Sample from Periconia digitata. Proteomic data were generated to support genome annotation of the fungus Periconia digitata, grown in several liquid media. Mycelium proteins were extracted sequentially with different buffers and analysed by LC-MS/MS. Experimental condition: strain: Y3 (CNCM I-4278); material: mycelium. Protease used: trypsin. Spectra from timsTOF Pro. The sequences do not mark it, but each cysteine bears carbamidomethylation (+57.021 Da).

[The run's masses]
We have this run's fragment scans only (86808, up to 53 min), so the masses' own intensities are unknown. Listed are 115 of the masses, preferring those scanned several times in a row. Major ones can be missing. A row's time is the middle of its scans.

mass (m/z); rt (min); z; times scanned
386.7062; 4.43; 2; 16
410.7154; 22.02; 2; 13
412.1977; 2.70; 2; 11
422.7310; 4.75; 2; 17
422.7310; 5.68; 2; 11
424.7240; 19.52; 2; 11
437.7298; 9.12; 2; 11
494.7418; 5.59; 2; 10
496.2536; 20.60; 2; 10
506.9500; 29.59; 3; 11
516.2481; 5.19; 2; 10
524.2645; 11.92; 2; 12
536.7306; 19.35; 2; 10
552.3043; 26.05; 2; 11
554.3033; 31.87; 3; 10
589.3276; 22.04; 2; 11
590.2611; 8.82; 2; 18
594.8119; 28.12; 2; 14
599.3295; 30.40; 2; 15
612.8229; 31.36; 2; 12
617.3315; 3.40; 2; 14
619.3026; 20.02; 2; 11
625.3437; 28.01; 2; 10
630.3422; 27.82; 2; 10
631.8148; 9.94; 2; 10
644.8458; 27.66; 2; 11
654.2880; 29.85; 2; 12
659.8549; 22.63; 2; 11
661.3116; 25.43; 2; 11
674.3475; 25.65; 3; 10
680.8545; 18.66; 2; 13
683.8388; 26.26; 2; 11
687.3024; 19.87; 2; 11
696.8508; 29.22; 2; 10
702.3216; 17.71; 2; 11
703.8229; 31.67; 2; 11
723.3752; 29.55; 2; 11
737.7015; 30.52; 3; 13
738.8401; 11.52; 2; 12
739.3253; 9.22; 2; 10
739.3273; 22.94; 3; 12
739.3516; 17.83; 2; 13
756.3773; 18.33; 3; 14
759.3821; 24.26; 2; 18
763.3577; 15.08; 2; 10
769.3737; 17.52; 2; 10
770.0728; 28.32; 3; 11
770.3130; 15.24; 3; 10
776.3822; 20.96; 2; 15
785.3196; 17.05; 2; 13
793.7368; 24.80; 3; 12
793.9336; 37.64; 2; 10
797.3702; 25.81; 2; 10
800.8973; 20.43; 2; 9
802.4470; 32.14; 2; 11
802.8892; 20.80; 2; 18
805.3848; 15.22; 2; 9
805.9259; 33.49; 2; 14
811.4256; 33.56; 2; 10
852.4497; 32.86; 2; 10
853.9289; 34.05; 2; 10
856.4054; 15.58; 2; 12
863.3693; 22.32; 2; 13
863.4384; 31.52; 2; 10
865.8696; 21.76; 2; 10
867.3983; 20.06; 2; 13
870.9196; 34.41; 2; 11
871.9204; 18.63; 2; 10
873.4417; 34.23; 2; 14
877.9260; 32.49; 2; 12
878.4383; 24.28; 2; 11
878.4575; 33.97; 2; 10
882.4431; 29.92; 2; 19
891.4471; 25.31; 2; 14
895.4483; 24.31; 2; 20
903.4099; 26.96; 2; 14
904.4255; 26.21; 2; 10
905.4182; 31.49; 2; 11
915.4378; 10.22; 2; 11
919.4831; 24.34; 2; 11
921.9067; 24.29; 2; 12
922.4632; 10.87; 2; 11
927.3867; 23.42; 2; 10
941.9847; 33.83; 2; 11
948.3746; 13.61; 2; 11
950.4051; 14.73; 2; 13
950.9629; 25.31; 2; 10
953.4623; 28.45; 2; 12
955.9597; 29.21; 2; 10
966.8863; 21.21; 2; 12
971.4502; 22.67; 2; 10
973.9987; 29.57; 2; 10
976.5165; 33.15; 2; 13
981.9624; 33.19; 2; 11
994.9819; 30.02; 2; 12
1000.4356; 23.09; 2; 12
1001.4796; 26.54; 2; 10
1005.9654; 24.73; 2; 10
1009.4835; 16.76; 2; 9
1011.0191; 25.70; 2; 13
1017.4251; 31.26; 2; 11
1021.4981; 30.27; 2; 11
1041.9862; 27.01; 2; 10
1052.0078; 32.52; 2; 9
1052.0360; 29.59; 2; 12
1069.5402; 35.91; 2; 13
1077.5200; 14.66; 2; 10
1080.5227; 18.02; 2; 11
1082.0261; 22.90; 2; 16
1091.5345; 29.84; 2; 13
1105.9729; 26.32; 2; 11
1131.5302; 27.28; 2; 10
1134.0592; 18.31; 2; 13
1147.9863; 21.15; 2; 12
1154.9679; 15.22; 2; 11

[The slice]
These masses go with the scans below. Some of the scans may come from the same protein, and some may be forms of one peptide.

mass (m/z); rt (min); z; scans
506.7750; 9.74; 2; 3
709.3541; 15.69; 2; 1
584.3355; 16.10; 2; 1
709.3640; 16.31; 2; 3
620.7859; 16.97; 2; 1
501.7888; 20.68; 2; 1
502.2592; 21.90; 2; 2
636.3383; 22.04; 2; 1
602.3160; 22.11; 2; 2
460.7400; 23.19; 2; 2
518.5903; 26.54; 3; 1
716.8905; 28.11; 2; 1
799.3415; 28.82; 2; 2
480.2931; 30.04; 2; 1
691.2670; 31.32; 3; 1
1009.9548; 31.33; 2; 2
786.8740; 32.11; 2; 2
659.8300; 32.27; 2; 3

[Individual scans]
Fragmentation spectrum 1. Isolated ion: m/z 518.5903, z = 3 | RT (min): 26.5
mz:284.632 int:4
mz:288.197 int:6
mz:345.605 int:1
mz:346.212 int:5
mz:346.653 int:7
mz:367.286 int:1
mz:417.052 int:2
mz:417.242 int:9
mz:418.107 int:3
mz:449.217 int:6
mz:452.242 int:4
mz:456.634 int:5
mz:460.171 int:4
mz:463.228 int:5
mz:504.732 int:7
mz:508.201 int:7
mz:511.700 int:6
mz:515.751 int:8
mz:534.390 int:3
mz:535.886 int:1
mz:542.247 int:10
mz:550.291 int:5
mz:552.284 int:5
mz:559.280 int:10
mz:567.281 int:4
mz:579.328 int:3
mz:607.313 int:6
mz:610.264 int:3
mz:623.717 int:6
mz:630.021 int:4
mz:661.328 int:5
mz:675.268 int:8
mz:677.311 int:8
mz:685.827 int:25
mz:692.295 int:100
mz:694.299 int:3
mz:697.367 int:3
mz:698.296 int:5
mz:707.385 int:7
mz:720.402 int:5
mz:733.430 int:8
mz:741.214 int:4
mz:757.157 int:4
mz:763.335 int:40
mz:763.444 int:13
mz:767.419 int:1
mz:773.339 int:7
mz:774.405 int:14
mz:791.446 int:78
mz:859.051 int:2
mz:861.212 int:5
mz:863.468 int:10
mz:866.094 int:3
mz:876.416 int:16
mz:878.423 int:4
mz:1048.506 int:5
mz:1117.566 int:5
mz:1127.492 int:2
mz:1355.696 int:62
Leading candidate: ALDHLQLACDELR
How sure: 99%
Competing matches: none
Source protein: GPI transamidase component PIG-S (PDIGIT_LOCUS9099, A0A9W4UHD7)
Peak labels:
mz,ion
288.197,y2
346.653,y5++
417.242,y3
550.291,b5
559.280,y9++
661.328,b6-NH3
675.268,y5-NH3
692.295,y5
763.335,y6
763.444,a7
774.405,b7-NH3
791.446,b7
876.416,y7
1117.566,y9

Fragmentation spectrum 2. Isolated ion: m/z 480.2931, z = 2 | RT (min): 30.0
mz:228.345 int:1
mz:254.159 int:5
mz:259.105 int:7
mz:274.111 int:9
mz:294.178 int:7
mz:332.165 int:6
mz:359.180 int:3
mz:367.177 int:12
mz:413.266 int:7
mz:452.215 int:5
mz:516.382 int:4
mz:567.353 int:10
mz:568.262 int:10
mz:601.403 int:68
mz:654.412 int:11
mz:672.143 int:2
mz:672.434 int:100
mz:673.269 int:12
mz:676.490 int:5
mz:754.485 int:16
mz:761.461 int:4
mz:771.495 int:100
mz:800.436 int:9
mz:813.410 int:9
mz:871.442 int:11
Leading candidate: STVASLLLR
How sure: 90%
Competing matches: none
Source protein: Uncharacterized protein (PDIGIT_LOCUS13923, A0A9W4USM4)
Peak labels:
mz,ion
601.403,y5
672.434,y6
754.485,y7-NH3
771.495,y7

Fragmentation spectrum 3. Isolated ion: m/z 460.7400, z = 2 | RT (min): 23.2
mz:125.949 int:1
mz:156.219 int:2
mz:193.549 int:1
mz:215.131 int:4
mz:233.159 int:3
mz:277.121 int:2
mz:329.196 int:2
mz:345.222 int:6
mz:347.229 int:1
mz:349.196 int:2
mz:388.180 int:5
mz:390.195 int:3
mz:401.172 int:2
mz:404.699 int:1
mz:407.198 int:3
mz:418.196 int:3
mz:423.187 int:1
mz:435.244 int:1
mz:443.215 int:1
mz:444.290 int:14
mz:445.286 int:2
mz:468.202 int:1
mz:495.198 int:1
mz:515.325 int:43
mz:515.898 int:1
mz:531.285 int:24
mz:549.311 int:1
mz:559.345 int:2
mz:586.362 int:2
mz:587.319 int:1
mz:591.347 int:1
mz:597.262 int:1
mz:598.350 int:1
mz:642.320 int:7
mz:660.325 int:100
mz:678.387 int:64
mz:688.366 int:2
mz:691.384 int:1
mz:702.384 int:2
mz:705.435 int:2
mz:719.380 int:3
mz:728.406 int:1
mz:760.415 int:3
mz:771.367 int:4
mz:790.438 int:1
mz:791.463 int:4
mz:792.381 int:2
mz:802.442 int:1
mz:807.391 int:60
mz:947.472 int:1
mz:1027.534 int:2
Leading candidate: LFELQDR
How sure: 80%
Competing matches: anything else (confidence 20%)
Source protein: Uncharacterized protein (PDIGIT_LOCUS13923, A0A9W4USM4), if the peptide is right
Peak labels:
mz,ion
390.195,b3
401.172,y3-NH3
531.285,y4
642.320,y5-H2O
660.325,y5
807.391,y6

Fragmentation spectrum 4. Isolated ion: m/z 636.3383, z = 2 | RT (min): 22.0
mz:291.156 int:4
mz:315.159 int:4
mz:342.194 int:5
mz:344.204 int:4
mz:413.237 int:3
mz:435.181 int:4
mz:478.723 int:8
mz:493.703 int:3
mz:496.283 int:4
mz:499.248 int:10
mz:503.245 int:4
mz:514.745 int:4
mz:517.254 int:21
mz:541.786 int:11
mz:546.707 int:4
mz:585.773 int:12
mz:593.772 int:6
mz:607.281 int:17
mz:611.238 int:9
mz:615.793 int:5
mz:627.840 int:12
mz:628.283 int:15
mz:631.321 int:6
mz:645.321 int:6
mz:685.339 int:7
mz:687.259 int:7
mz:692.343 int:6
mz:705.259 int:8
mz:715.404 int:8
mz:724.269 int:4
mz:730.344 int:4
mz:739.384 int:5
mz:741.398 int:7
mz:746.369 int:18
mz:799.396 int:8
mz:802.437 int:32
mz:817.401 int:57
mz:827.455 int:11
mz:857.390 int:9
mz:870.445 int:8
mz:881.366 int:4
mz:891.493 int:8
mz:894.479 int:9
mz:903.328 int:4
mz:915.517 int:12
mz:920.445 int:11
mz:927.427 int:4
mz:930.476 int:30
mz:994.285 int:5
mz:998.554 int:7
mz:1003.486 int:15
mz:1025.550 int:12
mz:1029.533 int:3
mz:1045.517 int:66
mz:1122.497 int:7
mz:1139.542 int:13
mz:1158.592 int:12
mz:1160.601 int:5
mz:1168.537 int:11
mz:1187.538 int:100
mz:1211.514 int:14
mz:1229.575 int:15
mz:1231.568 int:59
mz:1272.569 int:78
Leading candidate: ILDIATQPEGSK
How sure: 99%
Competing matches: none
Source protein: Uncharacterized protein (PDIGIT_LOCUS13923, A0A9W4USM4)
Peak labels:
mz,ion
413.237,int. LDIA
499.248,y5-H2O
514.745,y10-NH3++
517.254,y5
627.840,prec-NH3++
628.283,y6-NH3
645.321,y6
746.369,y7
799.396,y8-H2O
817.401,y8
930.476,y9
1045.517,y10
1158.592,y11

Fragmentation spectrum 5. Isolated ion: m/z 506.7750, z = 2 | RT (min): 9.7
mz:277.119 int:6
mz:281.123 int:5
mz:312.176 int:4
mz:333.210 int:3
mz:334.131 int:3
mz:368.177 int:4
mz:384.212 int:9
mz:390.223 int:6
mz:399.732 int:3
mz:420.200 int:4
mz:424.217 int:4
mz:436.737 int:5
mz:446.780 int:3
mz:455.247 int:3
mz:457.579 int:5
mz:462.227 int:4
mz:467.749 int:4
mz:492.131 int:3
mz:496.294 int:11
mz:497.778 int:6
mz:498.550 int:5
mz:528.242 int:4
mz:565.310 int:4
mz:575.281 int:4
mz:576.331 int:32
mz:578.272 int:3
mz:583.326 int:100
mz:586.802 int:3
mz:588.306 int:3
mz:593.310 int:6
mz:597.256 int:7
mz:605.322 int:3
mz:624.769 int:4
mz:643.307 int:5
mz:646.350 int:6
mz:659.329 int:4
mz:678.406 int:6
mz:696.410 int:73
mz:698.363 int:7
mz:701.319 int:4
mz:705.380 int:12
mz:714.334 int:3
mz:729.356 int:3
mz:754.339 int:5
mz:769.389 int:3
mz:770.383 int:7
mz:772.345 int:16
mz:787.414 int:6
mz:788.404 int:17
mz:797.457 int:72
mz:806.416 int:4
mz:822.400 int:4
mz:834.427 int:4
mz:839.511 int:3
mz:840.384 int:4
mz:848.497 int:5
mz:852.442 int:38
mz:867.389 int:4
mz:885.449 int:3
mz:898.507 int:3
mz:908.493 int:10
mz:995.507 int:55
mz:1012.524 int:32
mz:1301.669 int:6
Leading candidate: NTTISIAHR
How sure: 99%
Competing matches: none
Source protein: Uncharacterized protein (PDIGIT_LOCUS13923, A0A9W4USM4)
Peak labels:
mz,ion
312.176,y2
390.223,y7-H2O++
496.294,y4
583.326,y5
678.406,y6-H2O
696.410,y6
797.457,y7
898.507,y8

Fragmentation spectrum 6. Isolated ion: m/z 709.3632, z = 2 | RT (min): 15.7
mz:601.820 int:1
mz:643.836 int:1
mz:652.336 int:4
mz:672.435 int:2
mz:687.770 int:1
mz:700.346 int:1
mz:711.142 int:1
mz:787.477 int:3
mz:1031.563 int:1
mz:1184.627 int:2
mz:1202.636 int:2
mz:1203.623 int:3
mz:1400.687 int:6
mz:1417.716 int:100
Leading candidate: NTGDDKDTALLVR
How sure: 90%
Competing matches: none
Source protein: GPI transamidase component PIG-S (PDIGIT_LOCUS9099, A0A9W4UHD7)
Peak labels:
mz,ion
601.820,y11++
643.836,y12-NH3++
652.336,y12++
672.435,y6
787.477,y7
1184.627,y11-H2O
1202.636,y11
1417.716,prec

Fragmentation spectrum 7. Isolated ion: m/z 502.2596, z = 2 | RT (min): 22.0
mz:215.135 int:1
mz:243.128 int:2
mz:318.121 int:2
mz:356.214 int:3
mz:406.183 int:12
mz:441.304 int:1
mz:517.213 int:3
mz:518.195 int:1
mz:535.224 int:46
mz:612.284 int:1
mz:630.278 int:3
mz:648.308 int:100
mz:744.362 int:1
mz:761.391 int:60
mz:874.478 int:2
Leading candidate: ELILEACR
How sure: 99%
Competing matches: none
Source protein: Ankyrin repeat domain-containing protein (PDIGIT_LOCUS6887, A0A9W4UF29)
Peak labels:
mz,ion
215.135,a2
318.121,y2-NH3
356.214,b3
406.183,y3
517.213,y4-H2O
518.195,y4-NH3
535.224,y4
648.308,y5
744.362,y6-NH3
761.391,y6
874.478,y7

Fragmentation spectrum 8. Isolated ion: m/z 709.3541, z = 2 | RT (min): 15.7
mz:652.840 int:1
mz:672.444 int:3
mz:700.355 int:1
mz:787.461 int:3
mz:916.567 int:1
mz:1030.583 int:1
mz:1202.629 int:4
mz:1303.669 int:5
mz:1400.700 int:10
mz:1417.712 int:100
Leading candidate: NTGDDKDTALLVR
How sure: 90%
Competing matches: none
Source protein: GPI transamidase component PIG-S (PDIGIT_LOCUS9099, A0A9W4UHD7)
Peak labels:
mz,ion
700.355,prec-H2O++
787.461,y7
1030.583,y9
1202.629,y11
1303.669,y12
1417.712,prec

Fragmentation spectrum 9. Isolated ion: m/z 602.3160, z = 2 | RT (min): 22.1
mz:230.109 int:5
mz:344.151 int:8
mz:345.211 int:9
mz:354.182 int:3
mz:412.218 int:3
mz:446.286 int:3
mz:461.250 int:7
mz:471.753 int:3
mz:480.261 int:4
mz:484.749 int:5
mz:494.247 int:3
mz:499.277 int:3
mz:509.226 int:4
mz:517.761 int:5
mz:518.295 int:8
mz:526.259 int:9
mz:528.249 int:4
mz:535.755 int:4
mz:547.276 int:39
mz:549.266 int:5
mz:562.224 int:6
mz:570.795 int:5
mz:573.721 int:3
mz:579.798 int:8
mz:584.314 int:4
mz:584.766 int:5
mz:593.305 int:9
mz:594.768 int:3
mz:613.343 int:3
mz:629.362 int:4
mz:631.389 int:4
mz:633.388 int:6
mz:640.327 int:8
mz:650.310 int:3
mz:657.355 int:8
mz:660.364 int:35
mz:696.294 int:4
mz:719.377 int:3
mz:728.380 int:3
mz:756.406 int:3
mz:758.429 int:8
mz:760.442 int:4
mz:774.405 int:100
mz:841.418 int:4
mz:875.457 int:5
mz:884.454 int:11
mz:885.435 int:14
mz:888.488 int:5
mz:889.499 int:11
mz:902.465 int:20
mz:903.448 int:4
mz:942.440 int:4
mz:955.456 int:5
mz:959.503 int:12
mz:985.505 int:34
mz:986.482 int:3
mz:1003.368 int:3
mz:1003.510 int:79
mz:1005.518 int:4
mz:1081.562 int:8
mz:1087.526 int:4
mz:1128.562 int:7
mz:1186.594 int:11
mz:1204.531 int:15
Leading candidate: SITQNLSDGLR
How sure: 99%
Competing matches: none
Source protein: Uncharacterized protein (PDIGIT_LOCUS13923, A0A9W4USM4)
Peak labels:
mz,ion
412.218,b4-H2O
526.259,b5-H2O
547.276,y5
593.305,prec-H2O++
629.362,a6
640.327,b6-NH3
657.355,b6
660.364,y6
774.405,y7
884.454,y8-H2O
885.435,y8-NH3
902.465,y8
985.505,y9-H2O
986.482,y9-NH3
1003.510,y9

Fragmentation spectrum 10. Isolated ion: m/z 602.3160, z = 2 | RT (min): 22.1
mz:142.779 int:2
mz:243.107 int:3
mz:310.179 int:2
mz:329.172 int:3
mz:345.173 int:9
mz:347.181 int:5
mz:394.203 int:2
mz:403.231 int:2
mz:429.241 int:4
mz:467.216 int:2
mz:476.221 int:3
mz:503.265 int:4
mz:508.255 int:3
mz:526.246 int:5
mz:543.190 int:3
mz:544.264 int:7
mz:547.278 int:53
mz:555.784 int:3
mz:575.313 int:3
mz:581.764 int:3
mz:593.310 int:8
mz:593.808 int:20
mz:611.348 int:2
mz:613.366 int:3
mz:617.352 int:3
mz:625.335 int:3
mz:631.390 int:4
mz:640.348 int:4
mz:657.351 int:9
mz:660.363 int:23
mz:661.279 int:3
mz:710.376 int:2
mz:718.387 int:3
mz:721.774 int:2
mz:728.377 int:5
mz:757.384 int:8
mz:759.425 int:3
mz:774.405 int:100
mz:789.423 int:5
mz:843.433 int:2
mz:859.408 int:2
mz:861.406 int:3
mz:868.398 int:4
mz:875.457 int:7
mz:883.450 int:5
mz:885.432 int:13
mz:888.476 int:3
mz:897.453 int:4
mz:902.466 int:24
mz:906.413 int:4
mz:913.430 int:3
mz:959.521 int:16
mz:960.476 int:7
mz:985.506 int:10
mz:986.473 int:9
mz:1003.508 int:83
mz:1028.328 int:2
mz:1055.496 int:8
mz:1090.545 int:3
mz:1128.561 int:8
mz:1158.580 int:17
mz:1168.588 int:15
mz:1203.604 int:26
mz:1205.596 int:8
The same precursor as scan 9 and at about the same time. The peaks in common include scan 9's b6, y5, y6, y7, y8 and y9.
Leading candidate: SITQNLSDGLR
How sure: 99%
Competing matches: none
Source protein: Uncharacterized protein (PDIGIT_LOCUS13923, A0A9W4USM4)
Peak labels:
mz,ion
243.107,int. QN
544.264,b5
547.278,y5
593.310,prec-H2O++
593.808,prec-NH3++
657.351,b6
660.363,y6
757.384,y7-NH3
774.405,y7
859.408,b8
885.432,y8-NH3
902.466,y8
985.506,y9-H2O
986.473,y9-NH3
1003.508,y9

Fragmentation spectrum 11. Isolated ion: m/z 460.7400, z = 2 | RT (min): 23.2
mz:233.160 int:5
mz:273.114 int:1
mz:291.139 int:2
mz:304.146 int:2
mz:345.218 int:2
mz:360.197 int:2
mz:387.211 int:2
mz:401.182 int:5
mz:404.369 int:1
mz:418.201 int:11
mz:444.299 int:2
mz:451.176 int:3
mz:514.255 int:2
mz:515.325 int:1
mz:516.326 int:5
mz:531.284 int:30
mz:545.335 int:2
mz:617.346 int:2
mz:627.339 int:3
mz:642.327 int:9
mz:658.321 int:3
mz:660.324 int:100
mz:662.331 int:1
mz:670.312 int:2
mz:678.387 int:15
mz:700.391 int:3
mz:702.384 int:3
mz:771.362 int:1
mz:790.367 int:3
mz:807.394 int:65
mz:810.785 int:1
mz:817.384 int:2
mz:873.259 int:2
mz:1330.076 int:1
Leading candidate: LFELQDR
How sure: 98%
Competing matches: none
Source protein: Uncharacterized protein (PDIGIT_LOCUS13923, A0A9W4USM4)
Peak labels:
mz,ion
273.114,y2-NH3
401.182,y3-NH3
418.201,y3
514.255,y4-NH3
531.284,y4
642.327,y5-H2O
660.324,y5
790.367,y6-NH3
807.394,y6

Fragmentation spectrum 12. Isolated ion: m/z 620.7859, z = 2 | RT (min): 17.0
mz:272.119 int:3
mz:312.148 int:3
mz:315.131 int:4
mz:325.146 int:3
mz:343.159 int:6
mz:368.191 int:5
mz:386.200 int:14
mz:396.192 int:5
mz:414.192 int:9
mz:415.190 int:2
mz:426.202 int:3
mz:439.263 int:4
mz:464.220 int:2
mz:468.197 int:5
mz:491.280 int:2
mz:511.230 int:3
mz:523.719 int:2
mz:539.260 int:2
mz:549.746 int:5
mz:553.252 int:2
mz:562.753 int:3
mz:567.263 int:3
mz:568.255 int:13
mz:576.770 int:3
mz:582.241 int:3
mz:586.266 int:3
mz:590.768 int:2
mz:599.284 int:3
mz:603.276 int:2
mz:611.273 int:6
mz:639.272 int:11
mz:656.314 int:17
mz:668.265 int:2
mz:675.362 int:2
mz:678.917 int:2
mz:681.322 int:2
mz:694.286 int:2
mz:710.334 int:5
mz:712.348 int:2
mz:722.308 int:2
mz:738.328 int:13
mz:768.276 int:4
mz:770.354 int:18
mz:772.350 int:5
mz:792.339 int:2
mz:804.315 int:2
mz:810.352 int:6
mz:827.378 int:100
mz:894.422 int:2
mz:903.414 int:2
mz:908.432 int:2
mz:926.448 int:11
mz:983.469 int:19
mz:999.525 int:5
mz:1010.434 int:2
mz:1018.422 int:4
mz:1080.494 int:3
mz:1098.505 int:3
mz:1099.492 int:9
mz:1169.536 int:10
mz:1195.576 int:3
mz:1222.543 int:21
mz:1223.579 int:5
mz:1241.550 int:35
Leading candidate: AADGVGNGCLHVA
How sure: 99%
Competing matches: none
Source protein: Ankyrin repeat domain-containing protein (PDIGIT_LOCUS6887, A0A9W4UF29)
Peak labels:
mz,ion
315.131,b4
343.159,int. ADGV
386.200,a5
396.192,b5-H2O
414.192,b5
439.263,y4
468.197,int. GCLH
549.746,y11++
567.263,b12-H2O++
599.284,y5
656.314,y6
770.354,y7
810.352,y8-NH3
827.378,y8
926.448,y9
983.469,y10
1080.494,y11-H2O
1098.505,y11
1169.536,y12

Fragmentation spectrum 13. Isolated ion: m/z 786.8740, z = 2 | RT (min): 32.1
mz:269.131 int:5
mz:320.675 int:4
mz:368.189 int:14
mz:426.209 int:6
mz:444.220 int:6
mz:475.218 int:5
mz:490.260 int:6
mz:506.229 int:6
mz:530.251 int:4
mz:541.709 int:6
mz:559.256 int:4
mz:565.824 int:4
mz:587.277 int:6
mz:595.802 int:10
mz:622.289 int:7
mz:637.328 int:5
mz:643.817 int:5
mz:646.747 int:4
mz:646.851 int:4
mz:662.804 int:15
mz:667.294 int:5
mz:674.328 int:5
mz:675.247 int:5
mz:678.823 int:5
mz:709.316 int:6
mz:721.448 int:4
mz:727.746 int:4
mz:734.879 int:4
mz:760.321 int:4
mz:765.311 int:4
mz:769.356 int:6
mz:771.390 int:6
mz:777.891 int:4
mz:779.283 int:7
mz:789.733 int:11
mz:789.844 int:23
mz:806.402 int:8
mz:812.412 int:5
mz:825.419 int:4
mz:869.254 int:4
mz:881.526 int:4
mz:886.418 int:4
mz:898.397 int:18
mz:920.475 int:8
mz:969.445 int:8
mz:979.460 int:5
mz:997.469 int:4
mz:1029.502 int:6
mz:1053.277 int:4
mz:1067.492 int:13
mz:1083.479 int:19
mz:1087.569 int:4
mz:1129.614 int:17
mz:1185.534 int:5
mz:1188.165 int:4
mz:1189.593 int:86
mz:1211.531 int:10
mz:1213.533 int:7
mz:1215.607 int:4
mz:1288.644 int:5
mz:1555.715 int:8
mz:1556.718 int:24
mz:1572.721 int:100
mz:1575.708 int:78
Leading candidate: TFIQNAEFFDANR
How sure: 90%
Competing matches: none
Source protein: Uncharacterized protein (PDIGIT_LOCUS13923, A0A9W4USM4)
Peak labels:
mz,ion
475.218,y4
490.260,b4
587.277,b5-NH3
622.289,y5
662.804,y11++
769.356,y6
898.397,y7
969.445,y8
1083.479,y9
1211.531,y10
1213.533,b10
1572.721,prec

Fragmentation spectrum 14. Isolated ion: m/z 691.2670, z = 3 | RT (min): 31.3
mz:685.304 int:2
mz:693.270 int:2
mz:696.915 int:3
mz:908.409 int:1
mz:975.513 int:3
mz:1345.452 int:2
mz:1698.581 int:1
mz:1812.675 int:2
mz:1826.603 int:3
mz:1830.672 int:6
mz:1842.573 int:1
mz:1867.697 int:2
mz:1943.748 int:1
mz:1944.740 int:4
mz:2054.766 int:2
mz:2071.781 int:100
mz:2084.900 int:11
Leading candidate: GAIDLEENDGPPEEMGFAK + an iron(III) ion in place of three protons (+52.911 Da) (site open)
How sure: 40%
Competing matches: anything else (confidence 60%)
Source protein: Uncharacterized protein (PDIGIT_LOCUS13923, A0A9W4USM4), if the peptide is right
Peak labels:
mz,ion
908.409,y8
1812.675,y16-H2O
1830.672,y16
1943.748,y17

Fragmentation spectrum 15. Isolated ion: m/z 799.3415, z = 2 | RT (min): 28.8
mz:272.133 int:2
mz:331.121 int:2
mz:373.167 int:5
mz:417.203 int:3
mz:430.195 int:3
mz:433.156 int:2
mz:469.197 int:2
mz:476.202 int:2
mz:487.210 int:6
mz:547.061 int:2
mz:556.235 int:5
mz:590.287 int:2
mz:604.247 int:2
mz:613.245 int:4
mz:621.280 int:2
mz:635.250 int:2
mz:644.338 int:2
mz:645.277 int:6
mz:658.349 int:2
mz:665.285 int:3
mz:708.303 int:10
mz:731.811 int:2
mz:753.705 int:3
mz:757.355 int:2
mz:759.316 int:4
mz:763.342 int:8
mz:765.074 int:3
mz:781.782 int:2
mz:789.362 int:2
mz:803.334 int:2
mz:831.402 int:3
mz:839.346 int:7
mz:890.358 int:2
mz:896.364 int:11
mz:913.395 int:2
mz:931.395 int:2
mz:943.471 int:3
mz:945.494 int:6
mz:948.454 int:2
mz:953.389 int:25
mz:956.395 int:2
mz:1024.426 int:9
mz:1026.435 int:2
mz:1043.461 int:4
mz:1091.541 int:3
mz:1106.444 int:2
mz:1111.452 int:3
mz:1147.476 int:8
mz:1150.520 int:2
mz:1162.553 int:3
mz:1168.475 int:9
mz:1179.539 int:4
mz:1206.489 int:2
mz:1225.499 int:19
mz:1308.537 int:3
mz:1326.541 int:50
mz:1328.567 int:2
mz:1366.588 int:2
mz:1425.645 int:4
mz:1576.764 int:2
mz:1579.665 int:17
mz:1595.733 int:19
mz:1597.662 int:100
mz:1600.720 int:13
Leading candidate: DGVTGGSAGGMSEMWR
How sure: 99%
Competing matches: none
Source protein: Uncharacterized protein (PDIGIT_LOCUS13923, A0A9W4USM4)
Peak labels:
mz,ion
373.167,b4
430.195,b5
469.197,b6-H2O
487.210,b6
556.235,y10++
604.247,y4-NH3
613.245,y12++
621.280,y4
645.277,b8
708.303,y5
759.316,b10
839.346,y6
890.358,b11
896.364,y7
953.389,y8
1024.426,y9
1106.444,b13
1111.452,y10
1168.475,y11
1225.499,y12
1308.537,y13-H2O
1326.541,y13
1597.662,prec

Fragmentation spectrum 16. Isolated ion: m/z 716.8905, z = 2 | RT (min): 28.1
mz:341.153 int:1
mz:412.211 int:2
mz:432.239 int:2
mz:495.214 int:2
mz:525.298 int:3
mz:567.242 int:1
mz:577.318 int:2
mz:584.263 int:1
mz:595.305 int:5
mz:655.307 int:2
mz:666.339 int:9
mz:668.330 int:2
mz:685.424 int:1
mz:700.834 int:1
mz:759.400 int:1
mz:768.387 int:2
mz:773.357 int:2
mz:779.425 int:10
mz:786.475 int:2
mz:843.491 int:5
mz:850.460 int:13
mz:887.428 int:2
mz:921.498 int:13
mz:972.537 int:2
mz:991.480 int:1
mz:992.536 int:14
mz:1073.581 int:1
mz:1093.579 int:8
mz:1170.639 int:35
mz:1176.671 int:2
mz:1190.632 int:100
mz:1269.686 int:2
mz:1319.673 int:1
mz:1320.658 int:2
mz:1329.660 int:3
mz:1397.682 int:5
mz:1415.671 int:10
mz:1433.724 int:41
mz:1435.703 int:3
Leading candidate: YVPTEGTILINGR
How sure: 99%
Competing matches: none
Source protein: Uncharacterized protein (PDIGIT_LOCUS13923, A0A9W4USM4)
Peak labels:
mz,ion
577.318,y11-NH3++
685.424,y6
786.475,y7
843.491,y8
972.537,y9
1073.581,y10
1170.639,y11
1269.686,y12

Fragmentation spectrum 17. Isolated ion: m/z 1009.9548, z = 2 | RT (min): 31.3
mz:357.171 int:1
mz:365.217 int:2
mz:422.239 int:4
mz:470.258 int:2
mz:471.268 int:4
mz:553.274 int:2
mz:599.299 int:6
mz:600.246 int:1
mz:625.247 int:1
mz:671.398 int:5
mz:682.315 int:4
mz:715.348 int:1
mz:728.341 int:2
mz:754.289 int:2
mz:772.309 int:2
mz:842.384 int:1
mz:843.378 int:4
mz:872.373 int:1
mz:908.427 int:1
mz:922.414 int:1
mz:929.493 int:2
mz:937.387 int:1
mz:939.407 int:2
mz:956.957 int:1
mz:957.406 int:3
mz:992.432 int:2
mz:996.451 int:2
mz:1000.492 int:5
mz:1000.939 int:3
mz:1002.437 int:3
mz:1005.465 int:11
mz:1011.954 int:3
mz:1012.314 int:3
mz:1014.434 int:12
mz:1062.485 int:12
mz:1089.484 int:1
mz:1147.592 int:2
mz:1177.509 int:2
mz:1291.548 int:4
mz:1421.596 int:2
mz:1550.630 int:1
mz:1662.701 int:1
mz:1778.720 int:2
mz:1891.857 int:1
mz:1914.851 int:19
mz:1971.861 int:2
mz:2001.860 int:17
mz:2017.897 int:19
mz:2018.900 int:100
Leading candidate: GAIDLEENDGPPEEMGFAK
How sure: 99%
Competing matches: none
Source protein: Uncharacterized protein (PDIGIT_LOCUS13923, A0A9W4USM4)
Peak labels:
mz,ion
357.171,b4
365.217,y3
422.239,y4
470.258,b5
553.274,y5
599.299,b6
682.315,y6
728.341,b7
842.384,b8
908.427,y8
937.387,y17-NH3++
939.407,b9-H2O
957.406,b9
1000.939,prec-H2O++
1005.465,y9
1014.434,b10
1062.485,y10
1177.509,y11
1291.548,y12
1662.701,y15
2018.900,prec

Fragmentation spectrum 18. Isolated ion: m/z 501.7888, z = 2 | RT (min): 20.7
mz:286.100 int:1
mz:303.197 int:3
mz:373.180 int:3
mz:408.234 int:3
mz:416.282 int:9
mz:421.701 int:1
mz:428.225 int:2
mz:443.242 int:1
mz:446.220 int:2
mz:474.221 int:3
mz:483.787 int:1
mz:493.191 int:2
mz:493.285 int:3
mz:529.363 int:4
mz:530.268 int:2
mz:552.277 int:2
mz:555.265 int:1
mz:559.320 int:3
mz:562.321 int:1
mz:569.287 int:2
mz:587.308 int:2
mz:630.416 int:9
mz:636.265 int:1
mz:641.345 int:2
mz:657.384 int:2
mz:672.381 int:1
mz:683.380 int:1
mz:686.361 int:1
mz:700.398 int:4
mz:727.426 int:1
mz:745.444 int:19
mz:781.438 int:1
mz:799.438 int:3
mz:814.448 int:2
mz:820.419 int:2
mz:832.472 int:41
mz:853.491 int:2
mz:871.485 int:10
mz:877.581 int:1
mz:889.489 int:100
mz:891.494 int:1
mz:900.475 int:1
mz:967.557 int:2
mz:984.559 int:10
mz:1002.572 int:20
Leading candidate: LGSDTIIVGK
How sure: 99%
Competing matches: none
Source protein: Uncharacterized protein (PDIGIT_LOCUS13923, A0A9W4USM4)
Peak labels:
mz,ion
303.197,y3
408.234,y8-NH3++
416.282,y4
446.220,a5
474.221,b5
493.285,prec-NH3++
529.363,y5
569.287,b6-H2O
587.308,b6
630.416,y6
700.398,b7
727.426,y7-H2O
745.444,y7
781.438,b8-H2O
799.438,b8
814.448,y8-H2O
832.472,y8
871.485,y9-H2O
889.489,y9
1002.572,prec

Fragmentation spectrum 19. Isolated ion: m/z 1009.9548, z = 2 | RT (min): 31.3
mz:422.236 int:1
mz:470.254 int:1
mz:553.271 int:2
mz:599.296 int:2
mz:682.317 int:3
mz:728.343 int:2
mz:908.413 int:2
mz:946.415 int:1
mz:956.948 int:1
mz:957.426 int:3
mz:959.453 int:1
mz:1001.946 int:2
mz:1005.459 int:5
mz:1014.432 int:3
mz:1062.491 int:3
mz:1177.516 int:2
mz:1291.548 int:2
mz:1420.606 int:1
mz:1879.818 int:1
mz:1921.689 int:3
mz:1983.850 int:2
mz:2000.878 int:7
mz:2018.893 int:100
Same precursor as scan 17 and at about the same time. Recurring here: scan 17's y4, y5, y6, y8, y9, y10, y11 and y12.
Leading candidate: GAIDLEENDGPPEEMGFAK
How sure: 99%
Competing matches: none
Source protein: Uncharacterized protein (PDIGIT_LOCUS13923, A0A9W4USM4)
Peak labels:
mz,ion
422.236,y4
470.254,b5
553.271,y5
599.296,b6
682.317,y6
728.343,b7
908.413,y8
957.426,b9
1005.459,y9
1014.432,b10
1062.491,y10
1177.516,y11
1291.548,y12
1420.606,y13
2018.893,prec

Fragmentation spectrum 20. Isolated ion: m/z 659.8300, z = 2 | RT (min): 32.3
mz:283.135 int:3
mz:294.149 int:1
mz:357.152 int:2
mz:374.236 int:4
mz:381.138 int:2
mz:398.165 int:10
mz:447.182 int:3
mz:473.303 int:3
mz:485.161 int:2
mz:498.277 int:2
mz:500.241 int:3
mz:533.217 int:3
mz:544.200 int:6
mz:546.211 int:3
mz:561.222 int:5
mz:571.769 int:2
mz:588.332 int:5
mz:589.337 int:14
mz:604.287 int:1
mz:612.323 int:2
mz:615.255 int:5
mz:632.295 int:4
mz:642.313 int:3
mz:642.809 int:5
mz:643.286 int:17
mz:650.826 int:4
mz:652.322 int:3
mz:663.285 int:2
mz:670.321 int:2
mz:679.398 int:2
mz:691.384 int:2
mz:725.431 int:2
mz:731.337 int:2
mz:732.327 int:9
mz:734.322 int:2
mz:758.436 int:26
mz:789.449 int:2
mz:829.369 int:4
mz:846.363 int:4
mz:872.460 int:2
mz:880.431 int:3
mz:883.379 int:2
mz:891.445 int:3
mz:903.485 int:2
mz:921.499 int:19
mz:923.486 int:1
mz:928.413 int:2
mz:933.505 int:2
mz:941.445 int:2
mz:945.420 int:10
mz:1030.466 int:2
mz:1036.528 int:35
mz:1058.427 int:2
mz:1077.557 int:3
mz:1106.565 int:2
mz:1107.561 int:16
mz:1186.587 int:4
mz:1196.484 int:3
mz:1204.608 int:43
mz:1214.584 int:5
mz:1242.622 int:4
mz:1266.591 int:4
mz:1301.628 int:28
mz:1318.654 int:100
Leading candidate: NPADYVADVLNK
How sure: 99%
Competing matches: none
Source protein: Ankyrin repeat domain-containing protein (PDIGIT_LOCUS6887, A0A9W4UF29)
Peak labels:
mz,ion
283.135,b3
374.236,y3
381.138,b4-NH3
398.165,b4
447.182,int. PADY
473.303,y4
544.200,b5-NH3
561.222,b5
588.332,y5
650.826,prec-H2O++
731.337,b7
758.436,y7
846.363,b8
903.485,y8-H2O
921.499,y8
928.413,b9-NH3
945.420,b9
1036.528,y9
1107.561,y10
1186.587,y11-H2O
1204.608,y11
1318.654,prec

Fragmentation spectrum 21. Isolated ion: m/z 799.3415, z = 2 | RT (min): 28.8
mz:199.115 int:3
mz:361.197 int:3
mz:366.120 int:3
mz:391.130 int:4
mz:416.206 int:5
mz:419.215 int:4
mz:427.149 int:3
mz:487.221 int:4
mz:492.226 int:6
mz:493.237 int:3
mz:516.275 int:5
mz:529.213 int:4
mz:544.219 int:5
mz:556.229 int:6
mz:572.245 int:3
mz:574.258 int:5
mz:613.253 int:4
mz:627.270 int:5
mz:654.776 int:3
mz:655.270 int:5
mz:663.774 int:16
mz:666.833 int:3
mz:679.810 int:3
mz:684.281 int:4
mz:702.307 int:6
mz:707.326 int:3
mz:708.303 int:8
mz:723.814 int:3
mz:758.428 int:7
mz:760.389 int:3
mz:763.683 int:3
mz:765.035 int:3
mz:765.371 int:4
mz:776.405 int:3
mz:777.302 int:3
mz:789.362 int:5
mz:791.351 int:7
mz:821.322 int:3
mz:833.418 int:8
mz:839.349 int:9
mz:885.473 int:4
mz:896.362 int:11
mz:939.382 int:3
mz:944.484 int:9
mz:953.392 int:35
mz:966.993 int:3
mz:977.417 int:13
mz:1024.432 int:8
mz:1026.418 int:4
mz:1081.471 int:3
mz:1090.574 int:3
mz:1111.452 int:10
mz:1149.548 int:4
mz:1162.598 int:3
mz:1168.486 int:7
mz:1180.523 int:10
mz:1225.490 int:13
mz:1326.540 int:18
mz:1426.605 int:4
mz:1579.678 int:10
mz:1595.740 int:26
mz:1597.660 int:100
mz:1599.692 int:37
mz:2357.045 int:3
The same precursor as scan 15 and at about the same time. Recurring here: scan 15's y8, y9, y10, y10++, y11, y12, y12++ and y13.
Leading candidate: DGVTGGSAGGMSEMWR
How sure: 99%
Competing matches: none
Source protein: Uncharacterized protein (PDIGIT_LOCUS13923, A0A9W4USM4)
Peak labels:
mz,ion
361.197,y2
487.221,b6
556.229,y10++
574.258,b7
613.253,y12++
627.270,b8-H2O
654.776,y13-H2O++
655.270,y13-NH3++
663.774,y13++
684.281,b9-H2O
702.307,b9
708.303,y5
839.349,y6
896.362,y7
953.392,y8
977.417,b12
1024.432,y9
1111.452,y10
1168.486,y11
1225.490,y12
1326.540,y13
1597.660,prec

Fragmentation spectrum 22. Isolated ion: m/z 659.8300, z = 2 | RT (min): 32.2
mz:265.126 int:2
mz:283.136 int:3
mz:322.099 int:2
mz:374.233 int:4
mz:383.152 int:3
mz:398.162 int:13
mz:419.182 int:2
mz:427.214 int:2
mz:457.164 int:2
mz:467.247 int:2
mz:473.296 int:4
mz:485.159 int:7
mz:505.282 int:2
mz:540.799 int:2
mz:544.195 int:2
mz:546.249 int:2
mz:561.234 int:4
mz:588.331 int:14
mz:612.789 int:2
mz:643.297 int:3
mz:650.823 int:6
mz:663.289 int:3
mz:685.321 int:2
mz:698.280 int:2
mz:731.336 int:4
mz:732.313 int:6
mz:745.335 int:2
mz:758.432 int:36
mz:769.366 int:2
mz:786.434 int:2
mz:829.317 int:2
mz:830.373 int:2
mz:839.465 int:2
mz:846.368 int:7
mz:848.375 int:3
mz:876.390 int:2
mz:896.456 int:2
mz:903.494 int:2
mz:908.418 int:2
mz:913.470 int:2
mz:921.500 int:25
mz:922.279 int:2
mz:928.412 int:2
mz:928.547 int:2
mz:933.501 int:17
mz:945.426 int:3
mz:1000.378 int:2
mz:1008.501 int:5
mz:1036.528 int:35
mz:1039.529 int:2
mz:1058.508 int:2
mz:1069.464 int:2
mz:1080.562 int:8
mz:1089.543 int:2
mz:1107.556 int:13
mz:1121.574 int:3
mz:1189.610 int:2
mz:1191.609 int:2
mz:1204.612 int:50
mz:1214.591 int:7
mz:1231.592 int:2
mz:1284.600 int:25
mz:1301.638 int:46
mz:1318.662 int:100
Same precursor as scan 20 and at about the same time. Shared peaks include that scan's y3, y4, y5, y7, y8, y9, y10 and y11.
Leading candidate: NPADYVADVLNK
How sure: 99%
Competing matches: none
Source protein: Ankyrin repeat domain-containing protein (PDIGIT_LOCUS6887, A0A9W4UF29)
Peak labels:
mz,ion
265.126,b3-H2O
283.136,b3
374.233,y3
398.162,b4
473.296,y4
544.195,b5-NH3
546.249,int. PADYV
561.234,b5
588.331,y5
650.823,prec-H2O++
731.336,b7
758.432,y7
829.317,b8-NH3
846.368,b8
903.494,y8-H2O
921.500,y8
928.412,b9-NH3
945.426,b9
1036.528,y9
1058.508,b10
1089.543,y10-H2O
1107.556,y10
1204.612,y11
1318.662,prec

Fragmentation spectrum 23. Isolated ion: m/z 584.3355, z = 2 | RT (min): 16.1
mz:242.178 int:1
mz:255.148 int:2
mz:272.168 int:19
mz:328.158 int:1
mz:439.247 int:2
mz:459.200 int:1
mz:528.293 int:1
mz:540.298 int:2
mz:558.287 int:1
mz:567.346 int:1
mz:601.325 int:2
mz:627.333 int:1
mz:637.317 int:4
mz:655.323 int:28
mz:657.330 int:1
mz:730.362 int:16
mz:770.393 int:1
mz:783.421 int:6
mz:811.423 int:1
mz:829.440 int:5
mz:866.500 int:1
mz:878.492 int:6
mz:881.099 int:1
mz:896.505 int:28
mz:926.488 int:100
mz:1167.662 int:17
Leading candidate: LKPVELTDPR
How sure: 99%
Competing matches: none
Source protein: Ankyrin repeat domain-containing protein (PDIGIT_LOCUS6887, A0A9W4UF29)
Peak labels:
mz,ion
255.148,y2-NH3
272.168,y2
540.298,int. PVELT
567.346,b5
601.325,y5
655.323,int. PVELTD
730.362,y6
811.423,y7-H2O
829.440,y7
878.492,b8-H2O
896.505,b8
926.488,y8
1167.662,prec

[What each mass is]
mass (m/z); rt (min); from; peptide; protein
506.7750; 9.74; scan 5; NTTISIAHR; Uncharacterized protein (A0A9W4USM4)
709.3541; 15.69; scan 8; NTGDDKDTALLVR; GPI transamidase component PIG-S (A0A9W4UHD7)
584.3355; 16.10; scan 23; LKPVELTDPR; Ankyrin repeat domain-containing protein (A0A9W4UF29)
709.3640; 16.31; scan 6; NTGDDKDTALLVR; GPI transamidase component PIG-S (A0A9W4UHD7)
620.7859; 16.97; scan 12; AADGVGNGCLHVA; Ankyrin repeat domain-containing protein (A0A9W4UF29)
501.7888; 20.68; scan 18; LGSDTIIVGK; Uncharacterized protein (A0A9W4USM4)
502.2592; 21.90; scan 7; ELILEACR; Ankyrin repeat domain-containing protein (A0A9W4UF29)
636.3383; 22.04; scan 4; ILDIATQPEGSK; Uncharacterized protein (A0A9W4USM4)
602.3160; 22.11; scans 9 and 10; SITQNLSDGLR; Uncharacterized protein (A0A9W4USM4)
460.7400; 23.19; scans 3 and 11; LFELQDR; Uncharacterized protein (A0A9W4USM4)
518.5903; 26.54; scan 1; ALDHLQLACDELR; GPI transamidase component PIG-S (A0A9W4UHD7)
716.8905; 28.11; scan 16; YVPTEGTILINGR; Uncharacterized protein (A0A9W4USM4)
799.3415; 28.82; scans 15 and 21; DGVTGGSAGGMSEMWR; Uncharacterized protein (A0A9W4USM4)
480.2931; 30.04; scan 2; STVASLLLR; Uncharacterized protein (A0A9W4USM4)
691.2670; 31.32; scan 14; GAIDLEENDGPPEEMGFAK plus an iron(III) ion in place of three protons (+52.911 Da), site not determined (only a guess); Uncharacterized protein (A0A9W4USM4), if the peptide is right
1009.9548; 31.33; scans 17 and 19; GAIDLEENDGPPEEMGFAK; Uncharacterized protein (A0A9W4USM4)
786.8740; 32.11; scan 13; TFIQNAEFFDANR; Uncharacterized protein (A0A9W4USM4)
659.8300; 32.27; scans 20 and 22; NPADYVADVLNK; Ankyrin repeat domain-containing protein (A0A9W4UF29)

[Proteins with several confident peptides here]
- Scans 1, 6 and 8: 2 peptides of GPI transamidase component PIG-S (PDIGIT_LOCUS9099, A0A9W4UHD7). These scans cover residues 177-189 and 510-522 of its 597 residues.
- Scans 2, 4, 5, 9, 10, 11, 13, 15, 16, 17, 18, 19 and 21: 10 peptides of Uncharacterized protein (PDIGIT_LOCUS13923, A0A9W4USM4). These scans cover residues 114-132, 151-166, 202-213, 265-277, 285-305, 475-481, 542-550, 552-564 and 688-696 of its 787 residues. Scans 3 and 14 may belong here too.
- Scans 7, 12, 20, 22 and 23: 4 peptides of Ankyrin repeat domain-containing protein (PDIGIT_LOCUS6887, A0A9W4UF29). These scans cover residues 10-17, 42-66 and 139-148 of its 185 residues.